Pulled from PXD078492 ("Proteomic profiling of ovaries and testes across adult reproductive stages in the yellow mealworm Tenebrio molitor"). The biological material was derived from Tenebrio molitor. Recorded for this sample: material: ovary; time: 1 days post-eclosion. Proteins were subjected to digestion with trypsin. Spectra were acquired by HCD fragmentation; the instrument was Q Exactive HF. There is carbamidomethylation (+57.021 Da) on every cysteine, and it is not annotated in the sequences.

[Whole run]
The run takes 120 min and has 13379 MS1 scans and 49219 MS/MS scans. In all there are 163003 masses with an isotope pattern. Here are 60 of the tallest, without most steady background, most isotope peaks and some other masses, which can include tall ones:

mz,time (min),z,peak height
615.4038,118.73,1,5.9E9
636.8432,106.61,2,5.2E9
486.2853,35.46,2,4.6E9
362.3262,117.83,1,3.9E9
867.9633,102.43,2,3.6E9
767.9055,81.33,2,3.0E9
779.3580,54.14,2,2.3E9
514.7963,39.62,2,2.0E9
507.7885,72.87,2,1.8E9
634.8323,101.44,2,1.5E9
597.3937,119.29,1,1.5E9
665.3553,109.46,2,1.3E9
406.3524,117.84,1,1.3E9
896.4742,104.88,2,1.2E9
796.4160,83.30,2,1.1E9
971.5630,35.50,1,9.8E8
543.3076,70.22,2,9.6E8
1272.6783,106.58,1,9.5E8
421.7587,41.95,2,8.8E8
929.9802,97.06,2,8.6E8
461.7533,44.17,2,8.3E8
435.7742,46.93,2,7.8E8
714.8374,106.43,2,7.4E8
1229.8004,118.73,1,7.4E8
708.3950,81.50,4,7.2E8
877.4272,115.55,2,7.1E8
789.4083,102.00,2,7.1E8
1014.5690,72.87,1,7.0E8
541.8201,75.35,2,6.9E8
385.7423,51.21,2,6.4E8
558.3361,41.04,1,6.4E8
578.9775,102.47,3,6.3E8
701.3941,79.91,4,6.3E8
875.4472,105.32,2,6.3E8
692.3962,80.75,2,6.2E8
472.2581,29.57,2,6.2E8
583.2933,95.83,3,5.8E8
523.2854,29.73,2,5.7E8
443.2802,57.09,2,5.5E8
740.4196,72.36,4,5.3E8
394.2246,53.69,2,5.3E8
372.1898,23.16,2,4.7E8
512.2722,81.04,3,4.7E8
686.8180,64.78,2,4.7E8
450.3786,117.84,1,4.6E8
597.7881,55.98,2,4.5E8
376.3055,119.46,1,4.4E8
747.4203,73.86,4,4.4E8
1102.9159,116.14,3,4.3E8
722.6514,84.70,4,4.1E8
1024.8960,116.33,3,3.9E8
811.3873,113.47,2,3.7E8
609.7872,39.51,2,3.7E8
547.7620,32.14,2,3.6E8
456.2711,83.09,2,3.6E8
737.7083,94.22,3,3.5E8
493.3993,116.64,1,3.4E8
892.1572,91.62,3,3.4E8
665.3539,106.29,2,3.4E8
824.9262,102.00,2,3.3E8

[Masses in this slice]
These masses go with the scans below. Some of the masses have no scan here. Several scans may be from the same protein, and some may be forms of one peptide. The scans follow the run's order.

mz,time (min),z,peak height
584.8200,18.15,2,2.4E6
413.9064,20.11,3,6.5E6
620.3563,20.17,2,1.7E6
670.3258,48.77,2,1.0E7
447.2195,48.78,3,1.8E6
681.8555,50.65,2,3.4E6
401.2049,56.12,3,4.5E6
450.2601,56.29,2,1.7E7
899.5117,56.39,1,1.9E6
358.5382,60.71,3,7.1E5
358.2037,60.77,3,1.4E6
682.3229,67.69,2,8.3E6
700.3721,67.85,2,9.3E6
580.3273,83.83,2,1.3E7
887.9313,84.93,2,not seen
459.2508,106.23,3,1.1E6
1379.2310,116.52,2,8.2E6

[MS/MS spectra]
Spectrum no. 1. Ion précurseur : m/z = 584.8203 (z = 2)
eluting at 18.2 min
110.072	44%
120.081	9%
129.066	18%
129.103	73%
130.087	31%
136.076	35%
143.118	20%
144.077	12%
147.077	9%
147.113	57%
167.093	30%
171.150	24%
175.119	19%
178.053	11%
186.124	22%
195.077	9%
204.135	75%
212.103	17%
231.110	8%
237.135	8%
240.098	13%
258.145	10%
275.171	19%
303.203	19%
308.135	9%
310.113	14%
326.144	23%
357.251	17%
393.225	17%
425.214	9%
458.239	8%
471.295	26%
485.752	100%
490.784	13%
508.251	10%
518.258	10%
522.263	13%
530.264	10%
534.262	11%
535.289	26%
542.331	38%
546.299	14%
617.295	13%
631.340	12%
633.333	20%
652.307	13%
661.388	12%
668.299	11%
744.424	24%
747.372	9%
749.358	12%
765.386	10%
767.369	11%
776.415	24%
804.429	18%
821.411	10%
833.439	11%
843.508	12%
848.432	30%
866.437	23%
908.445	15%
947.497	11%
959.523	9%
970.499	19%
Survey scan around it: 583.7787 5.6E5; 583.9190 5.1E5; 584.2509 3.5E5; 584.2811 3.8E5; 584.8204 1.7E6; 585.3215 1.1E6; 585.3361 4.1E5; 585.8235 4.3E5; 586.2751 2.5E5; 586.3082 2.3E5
Leading candidate: TSHVLLAGDGAK
Conf.: 0.98
Alternatives: none
Peak identities: y1+ at 147.11; y3+ at 275.17; y6+ at 518.26; y7+ at 631.34; y8+ at 744.42; y10++ at 490.78; b3+ at 326.14; b4+ at 425.21; y1-H2O+ at 129.10; y1-NH3+ at 130.09; y3-NH3+ at 258.15; b3-H2O+ at 308.14; imm(H) at 110.07

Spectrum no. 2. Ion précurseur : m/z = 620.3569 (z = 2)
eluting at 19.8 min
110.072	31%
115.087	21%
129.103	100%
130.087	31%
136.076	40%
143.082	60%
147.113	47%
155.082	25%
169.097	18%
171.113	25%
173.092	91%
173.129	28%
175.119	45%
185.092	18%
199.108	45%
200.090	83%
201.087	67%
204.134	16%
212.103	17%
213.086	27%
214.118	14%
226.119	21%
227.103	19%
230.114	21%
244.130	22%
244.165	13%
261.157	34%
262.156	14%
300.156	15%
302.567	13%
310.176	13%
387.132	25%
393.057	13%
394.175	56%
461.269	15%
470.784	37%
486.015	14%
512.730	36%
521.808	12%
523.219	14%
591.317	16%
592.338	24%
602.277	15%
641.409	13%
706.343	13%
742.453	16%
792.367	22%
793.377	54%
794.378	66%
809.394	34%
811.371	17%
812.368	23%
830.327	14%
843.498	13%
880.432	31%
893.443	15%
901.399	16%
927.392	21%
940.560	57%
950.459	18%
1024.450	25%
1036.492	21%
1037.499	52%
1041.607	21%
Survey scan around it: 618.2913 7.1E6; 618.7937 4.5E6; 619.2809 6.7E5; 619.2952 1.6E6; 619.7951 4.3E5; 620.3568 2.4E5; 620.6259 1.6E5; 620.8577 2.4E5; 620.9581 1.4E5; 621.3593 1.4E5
Leading candidate: TPTPTTAAPVKR
Conf.: 0.99
Alternatives: none
Peak identities: y1+ at 175.12; y6+ at 641.41; y7+ at 742.45; y8+ at 843.50; y9+ at 940.56; y9++ at 470.78; y10+ at 1041.61; b2+ at 199.11; b3+ at 300.16; a2+ at 171.11

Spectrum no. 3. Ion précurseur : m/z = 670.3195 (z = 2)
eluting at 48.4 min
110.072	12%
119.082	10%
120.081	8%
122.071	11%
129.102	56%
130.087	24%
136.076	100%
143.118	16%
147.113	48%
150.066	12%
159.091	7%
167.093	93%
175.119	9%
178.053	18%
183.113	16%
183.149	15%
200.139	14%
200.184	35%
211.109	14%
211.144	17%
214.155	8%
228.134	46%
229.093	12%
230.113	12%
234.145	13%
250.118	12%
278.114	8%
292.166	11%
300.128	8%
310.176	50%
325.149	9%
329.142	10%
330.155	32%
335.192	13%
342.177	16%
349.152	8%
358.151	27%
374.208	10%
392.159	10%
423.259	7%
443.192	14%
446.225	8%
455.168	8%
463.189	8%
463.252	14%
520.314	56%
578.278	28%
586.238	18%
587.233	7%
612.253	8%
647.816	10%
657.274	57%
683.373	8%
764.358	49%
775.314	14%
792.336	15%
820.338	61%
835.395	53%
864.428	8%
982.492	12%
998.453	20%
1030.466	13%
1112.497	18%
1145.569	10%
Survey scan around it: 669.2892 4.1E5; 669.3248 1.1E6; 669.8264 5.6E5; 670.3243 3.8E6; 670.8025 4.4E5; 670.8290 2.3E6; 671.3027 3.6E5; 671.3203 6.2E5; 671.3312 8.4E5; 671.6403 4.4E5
Leading candidate: LNNYAWDQTSK
Conf.: 0.99
Alternatives: none
Peak identities: y1+ at 147.11; y2+ at 234.15; y3+ at 335.19; y4+ at 463.25; y5+ at 578.28; y6+ at 764.36; y7+ at 835.40; y8+ at 998.45; y9+ at 1112.50; b2+ at 228.13; b3+ at 342.18; y1-H2O+ at 129.10; y1-NH3+ at 130.09; y4-NH3+ at 446.23; b2-NH3+ at 211.11; b3-NH3+ at 325.15; a2+ at 200.14; int NYA at 349.15; int NNY at 392.16; imm(Y) at 136.08; imm(W) at 159.09

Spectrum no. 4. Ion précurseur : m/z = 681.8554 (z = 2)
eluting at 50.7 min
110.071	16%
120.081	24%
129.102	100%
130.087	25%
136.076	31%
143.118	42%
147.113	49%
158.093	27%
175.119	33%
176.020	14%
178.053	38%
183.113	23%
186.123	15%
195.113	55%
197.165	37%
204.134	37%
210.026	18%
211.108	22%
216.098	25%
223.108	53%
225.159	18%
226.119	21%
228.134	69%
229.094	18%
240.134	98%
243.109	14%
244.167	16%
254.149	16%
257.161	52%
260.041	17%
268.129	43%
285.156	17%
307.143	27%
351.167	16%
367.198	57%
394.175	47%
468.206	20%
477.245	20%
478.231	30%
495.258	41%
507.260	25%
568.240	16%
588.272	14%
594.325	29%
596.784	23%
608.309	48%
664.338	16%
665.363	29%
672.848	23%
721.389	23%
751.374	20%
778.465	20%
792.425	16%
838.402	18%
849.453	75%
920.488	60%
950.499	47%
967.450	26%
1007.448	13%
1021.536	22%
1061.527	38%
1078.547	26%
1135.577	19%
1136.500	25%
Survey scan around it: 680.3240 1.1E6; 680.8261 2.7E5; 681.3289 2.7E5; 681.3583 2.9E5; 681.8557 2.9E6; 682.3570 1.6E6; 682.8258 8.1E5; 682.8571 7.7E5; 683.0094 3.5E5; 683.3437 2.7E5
Leading candidate: LNNTAGAITLSCK
Conf.: 0.99
Alternatives: none
Peak identities: y1+ at 147.11; y2+ at 307.14; y3+ at 394.18; y4+ at 507.26; y5+ at 608.31; y6+ at 721.39; y7+ at 792.43; y8+ at 849.45; y9+ at 920.49; y10+ at 1021.54; y11+ at 1135.58; b2+ at 228.13; y1-H2O+ at 129.10; y1-NH3+ at 130.09; b2-NH3+ at 211.11; precursor-H2O++ at 672.85

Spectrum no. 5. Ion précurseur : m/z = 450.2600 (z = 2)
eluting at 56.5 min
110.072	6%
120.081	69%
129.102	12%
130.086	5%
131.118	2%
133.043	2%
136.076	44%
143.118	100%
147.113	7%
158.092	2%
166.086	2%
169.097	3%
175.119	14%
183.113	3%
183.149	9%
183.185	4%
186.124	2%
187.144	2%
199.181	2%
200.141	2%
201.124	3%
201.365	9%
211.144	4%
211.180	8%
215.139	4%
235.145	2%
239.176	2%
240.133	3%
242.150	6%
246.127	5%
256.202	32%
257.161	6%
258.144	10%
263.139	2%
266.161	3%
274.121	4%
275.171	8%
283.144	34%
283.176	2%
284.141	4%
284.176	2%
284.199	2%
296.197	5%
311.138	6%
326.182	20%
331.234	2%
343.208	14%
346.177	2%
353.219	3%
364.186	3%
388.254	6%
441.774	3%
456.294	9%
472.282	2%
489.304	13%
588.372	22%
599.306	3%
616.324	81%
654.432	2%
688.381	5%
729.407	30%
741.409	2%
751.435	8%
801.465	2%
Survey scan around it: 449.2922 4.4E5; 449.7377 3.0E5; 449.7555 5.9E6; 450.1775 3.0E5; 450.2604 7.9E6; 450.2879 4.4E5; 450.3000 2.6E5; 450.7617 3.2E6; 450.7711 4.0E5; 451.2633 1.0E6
Leading candidate: FYVTLQK picked at isotope +1
Conf.: 0.90
Alternatives: none
Peak identities: y1+ at 147.11; y2+ at 275.17; y3+ at 388.25; y4+ at 489.30; y5+ at 588.37; y6+ at 751.44; b2+ at 311.14; y1-H2O+ at 129.10; y1-NH3+ at 130.09; y2-H2O+ at 257.16; y2-NH3+ at 258.14; a2+ at 283.14; int YVT-H2O at 346.18; int YVT at 364.19; imm(F) at 120.08; imm(Y) at 136.08

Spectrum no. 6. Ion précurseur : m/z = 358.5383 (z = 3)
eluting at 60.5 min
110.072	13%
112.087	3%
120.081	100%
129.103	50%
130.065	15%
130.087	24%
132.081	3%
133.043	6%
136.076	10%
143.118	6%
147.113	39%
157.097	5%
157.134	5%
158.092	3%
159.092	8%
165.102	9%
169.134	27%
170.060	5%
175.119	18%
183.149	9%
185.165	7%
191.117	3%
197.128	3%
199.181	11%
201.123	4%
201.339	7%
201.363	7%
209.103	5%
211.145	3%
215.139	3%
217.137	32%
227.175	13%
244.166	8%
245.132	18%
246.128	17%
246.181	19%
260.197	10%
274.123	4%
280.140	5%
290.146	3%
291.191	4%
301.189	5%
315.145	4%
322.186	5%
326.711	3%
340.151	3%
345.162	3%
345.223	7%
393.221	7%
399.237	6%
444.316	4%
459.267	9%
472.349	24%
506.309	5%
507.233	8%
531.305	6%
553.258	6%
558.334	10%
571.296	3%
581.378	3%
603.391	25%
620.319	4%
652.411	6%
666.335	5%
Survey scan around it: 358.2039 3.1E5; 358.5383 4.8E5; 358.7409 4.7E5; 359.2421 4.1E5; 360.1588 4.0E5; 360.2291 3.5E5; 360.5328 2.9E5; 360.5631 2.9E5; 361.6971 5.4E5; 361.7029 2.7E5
Leading candidate: FCLAHAIIK picked at isotope +1
Conf.: 0.98
Alternatives: none
Peak identities: y1+ at 147.11; y2+ at 260.20; y4+ at 444.32; y5+ at 581.38; y5++ at 291.19; y6+ at 652.41; y6++ at 326.71; b5++ at 315.15; y1-H2O+ at 129.10; y1-NH3+ at 130.09; int AHA at 280.14; int LAH at 322.19; int LAHA at 393.22; imm(H) at 110.07; imm(F) at 120.08; imm(C(cam)) at 133.04

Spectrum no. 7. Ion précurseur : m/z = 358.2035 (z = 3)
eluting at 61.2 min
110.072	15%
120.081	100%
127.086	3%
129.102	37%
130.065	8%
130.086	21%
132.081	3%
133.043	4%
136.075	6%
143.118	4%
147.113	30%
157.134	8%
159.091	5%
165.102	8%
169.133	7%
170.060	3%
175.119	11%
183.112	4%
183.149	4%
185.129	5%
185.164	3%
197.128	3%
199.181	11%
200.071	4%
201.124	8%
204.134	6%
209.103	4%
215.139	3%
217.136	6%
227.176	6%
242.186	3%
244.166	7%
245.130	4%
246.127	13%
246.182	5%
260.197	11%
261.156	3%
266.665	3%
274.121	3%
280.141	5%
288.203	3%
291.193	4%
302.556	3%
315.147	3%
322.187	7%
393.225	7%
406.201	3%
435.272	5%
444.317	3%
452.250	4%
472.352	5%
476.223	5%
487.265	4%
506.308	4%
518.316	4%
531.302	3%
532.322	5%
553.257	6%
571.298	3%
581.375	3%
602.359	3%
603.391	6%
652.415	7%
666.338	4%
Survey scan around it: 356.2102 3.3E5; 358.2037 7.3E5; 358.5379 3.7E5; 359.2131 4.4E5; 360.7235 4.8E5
Leading candidate: FCLAHAIIK
Conf.: 0.99
Alternatives: none
Peak identities: y1+ at 147.11; y2+ at 260.20; y4+ at 444.32; y5+ at 581.38; y5++ at 291.19; y6+ at 652.42; b5++ at 315.15; y1-H2O+ at 129.10; y1-NH3+ at 130.09; y2-H2O+ at 242.19; int AHA at 280.14; int LAH at 322.19; int LAHA at 393.23; int HAII at 435.27; imm(H) at 110.07; imm(F) at 120.08; imm(C(cam)) at 133.04

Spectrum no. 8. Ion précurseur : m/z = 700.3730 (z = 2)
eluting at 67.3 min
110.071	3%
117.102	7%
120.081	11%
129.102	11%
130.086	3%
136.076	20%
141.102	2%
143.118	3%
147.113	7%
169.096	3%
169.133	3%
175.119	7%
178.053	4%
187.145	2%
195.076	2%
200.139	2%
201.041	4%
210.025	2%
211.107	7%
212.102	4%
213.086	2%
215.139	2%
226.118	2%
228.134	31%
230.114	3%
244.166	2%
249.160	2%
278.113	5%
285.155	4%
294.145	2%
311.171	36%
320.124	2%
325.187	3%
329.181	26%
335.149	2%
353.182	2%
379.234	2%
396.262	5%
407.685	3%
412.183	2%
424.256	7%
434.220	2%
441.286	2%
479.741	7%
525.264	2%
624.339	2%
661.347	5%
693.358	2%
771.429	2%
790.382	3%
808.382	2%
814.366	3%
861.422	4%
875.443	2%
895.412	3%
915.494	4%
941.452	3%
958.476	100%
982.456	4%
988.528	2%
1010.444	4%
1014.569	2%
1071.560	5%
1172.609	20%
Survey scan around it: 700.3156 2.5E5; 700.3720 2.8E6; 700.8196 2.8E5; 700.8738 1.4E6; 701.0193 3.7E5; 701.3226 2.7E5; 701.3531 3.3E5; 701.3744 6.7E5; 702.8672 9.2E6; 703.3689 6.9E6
Leading candidate: VQTIPAENIVCR
Conf.: 0.99
Alternatives: none
Peak identities: y1+ at 175.12; y2+ at 335.15; y3+ at 434.22; y5+ at 661.35; y6+ at 790.38; y7+ at 861.42; y8+ at 958.48; y8++ at 479.74; y9+ at 1071.56; y10+ at 1172.61; b2+ at 228.13; b3+ at 329.18; y8-NH3+ at 941.45; b2-NH3+ at 211.11; b3-H2O+ at 311.17; b4-H2O+ at 424.26; a2+ at 200.14; int PA-CO at 141.10; int PA at 169.10; int TI-CO at 187.15; int QT-H2O at 212.10; int TI at 215.14; int QT at 230.11; int PAEN at 412.18; int PAENI at 525.26

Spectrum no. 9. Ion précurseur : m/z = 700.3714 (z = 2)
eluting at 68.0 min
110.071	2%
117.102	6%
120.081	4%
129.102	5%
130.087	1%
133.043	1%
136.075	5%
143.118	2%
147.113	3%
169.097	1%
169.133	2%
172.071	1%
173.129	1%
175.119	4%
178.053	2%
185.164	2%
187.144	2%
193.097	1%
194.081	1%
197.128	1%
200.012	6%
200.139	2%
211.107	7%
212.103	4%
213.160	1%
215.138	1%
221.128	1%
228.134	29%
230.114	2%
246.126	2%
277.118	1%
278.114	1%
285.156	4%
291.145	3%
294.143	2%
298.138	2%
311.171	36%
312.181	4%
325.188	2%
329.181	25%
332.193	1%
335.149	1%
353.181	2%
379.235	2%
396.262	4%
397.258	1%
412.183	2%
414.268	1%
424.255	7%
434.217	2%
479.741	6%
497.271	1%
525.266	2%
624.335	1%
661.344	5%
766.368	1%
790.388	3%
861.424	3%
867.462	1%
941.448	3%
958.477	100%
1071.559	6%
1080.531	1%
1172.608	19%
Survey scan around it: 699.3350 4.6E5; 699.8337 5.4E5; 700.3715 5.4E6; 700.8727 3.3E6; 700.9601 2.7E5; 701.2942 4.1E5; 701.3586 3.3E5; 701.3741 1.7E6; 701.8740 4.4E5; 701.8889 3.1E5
The same precursor as scan 8. Shared peaks include that scan's y3+, y5+, y6+, y7+, y8+, y8++, y9+ and y10+.
Leading candidate: VQTIPAENIVCR
Conf.: 0.99
Alternatives: none
Peak identities: y1+ at 175.12; y2+ at 335.15; y3+ at 434.22; y5+ at 661.34; y6+ at 790.39; y7+ at 861.42; y8+ at 958.48; y8++ at 479.74; y9+ at 1071.56; y10+ at 1172.61; b2+ at 228.13; b3+ at 329.18; y8-NH3+ at 941.45; b2-NH3+ at 211.11; b3-H2O+ at 311.17; b4-H2O+ at 424.26; a2+ at 200.14; int PA at 169.10; int IV-CO at 185.16; int TI-CO at 187.14; int TI-H2O at 197.13; int QT-H2O at 212.10; int IV at 213.16; int TI at 215.14; int QT at 230.11; int PAE at 298.14; int PAEN at 412.18; int PAENI at 525.27; int PAENIV at 624.34; imm(C(cam)) at 133.04

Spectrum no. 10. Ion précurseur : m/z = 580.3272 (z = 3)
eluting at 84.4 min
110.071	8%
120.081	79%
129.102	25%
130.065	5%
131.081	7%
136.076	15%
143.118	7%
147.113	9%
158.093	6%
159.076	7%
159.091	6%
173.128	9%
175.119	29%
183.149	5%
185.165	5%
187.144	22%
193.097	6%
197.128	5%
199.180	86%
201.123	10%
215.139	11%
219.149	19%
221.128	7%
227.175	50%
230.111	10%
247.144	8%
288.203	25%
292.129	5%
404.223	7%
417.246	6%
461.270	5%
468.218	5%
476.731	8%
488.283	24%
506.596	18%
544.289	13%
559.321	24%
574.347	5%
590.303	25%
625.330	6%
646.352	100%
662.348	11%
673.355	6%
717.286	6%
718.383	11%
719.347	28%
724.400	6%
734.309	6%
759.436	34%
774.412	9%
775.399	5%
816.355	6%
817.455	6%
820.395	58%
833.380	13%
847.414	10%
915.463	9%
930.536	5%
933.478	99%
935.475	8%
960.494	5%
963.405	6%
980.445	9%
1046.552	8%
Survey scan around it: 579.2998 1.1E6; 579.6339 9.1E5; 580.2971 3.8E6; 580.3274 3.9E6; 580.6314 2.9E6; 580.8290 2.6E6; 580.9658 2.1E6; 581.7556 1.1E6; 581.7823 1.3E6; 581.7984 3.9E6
Leading candidate: unknown

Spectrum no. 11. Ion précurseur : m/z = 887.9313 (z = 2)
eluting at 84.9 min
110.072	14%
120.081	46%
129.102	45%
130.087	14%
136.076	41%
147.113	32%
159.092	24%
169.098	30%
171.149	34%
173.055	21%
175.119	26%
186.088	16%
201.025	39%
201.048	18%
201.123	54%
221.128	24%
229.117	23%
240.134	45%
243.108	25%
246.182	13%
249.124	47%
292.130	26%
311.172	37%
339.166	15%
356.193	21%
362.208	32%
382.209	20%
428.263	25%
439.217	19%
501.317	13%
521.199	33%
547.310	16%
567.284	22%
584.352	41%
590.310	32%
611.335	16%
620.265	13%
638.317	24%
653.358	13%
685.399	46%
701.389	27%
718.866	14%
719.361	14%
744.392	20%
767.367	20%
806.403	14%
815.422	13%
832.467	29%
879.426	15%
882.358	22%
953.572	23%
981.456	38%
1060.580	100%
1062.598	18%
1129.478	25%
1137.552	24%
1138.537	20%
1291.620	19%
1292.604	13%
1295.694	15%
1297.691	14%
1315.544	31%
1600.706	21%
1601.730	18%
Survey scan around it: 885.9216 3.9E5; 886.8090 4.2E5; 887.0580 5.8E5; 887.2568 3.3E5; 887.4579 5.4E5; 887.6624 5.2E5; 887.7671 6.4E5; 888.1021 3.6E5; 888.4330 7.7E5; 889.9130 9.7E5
Leading candidate: QNLQGNWQCVSDVVK
Conf.: 0.90
Alternatives: none
Peak identities: y1+ at 147.11; y2+ at 246.18; y5+ at 547.31; y7+ at 806.40; y11+ at 1291.62; b2+ at 243.11; b3+ at 356.19; b9+ at 1129.48; y1-H2O+ at 129.10; y1-NH3+ at 130.09; b3-NH3+ at 339.17; precursor-NH3++ at 879.43; imm(W) at 159.09

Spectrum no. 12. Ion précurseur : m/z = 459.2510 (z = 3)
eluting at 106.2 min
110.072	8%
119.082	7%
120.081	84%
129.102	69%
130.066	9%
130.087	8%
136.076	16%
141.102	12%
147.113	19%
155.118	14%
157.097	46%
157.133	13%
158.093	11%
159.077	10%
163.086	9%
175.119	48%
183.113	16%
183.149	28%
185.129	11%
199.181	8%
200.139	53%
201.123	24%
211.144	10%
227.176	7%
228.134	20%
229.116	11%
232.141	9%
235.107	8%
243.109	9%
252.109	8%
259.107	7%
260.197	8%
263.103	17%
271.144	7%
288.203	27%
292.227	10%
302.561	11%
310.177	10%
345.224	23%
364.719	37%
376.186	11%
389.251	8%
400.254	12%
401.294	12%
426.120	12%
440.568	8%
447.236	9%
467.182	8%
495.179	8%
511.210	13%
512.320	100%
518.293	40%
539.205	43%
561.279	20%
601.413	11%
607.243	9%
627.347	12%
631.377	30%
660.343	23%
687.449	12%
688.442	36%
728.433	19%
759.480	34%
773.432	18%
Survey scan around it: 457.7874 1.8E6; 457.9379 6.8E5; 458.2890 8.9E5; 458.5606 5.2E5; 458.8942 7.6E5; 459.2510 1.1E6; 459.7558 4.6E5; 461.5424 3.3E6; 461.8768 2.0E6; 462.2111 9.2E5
Leading candidate: NIFDLLVNHYK
Conf.: 0.99
Alternatives: none
Peak identities: y1+ at 147.11; y2+ at 310.18; y3+ at 447.24; y4+ at 561.28; y5+ at 660.34; y6+ at 773.43; b2+ at 228.13; y1-H2O+ at 129.10; y1-NH3+ at 130.09; a2+ at 200.14; int IFD at 376.19; imm(H) at 110.07; imm(F) at 120.08; imm(Y) at 136.08

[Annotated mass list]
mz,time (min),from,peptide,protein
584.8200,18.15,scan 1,TSHVLLAGDGAK,Asparaginase (A0A8J6H7A1)
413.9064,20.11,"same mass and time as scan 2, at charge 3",TPTPTTAAPVKR,Calcyclin-binding protein (A0A8J6H9K0)
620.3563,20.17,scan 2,TPTPTTAAPVKR,Calcyclin-binding protein (A0A8J6H9K0)
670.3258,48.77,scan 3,LNNYAWDQTSK,Calcyclin-binding protein (A0A8J6H9K0)
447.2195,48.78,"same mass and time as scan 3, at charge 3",LNNYAWDQTSK,Calcyclin-binding protein (A0A8J6H9K0)
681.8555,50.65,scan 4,LNNTAGAITLSCK,Asparaginase (A0A8J6H7A1)
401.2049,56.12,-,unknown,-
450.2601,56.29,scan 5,FYVTLQK picked at isotope +1,Calcyclin-binding protein (A0A8J6H9K0)
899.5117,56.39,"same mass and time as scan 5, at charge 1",FYVTLQK picked at isotope +1,Calcyclin-binding protein (A0A8J6H9K0)
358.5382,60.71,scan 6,FCLAHAIIK picked at isotope +1,Asparaginase (A0A8J6H7A1)
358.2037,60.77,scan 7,FCLAHAIIK,Asparaginase (A0A8J6H7A1)
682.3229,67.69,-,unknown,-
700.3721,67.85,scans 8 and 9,VQTIPAENIVCR,Calcyclin-binding protein (A0A8J6H9K0)
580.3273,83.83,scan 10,unknown,-
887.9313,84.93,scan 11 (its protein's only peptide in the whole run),QNLQGNWQCVSDVVK,Integrator complex subunit 11 (A0A8J6HKH9) (rests on one peptide)
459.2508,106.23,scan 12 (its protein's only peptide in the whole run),NIFDLLVNHYK,Uncharacterized protein (A0A8J6HAM1) (rests on one peptide)
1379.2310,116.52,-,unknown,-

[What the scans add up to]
- Scans 1, 4, 6 and 7: 3 peptides of Asparaginase (GEV33_014135, A0A8J6H7A1). These scans cover residues 115-126, 227-235 and 258-270 of its 306 residues.
- Scans 2, 3, 5, 8 and 9: 4 peptides of Calcyclin-binding protein (GEV33_012169, A0A8J6H9K0). These scans cover residues 452-463, 468-478 and 482-500 of its 619 residues.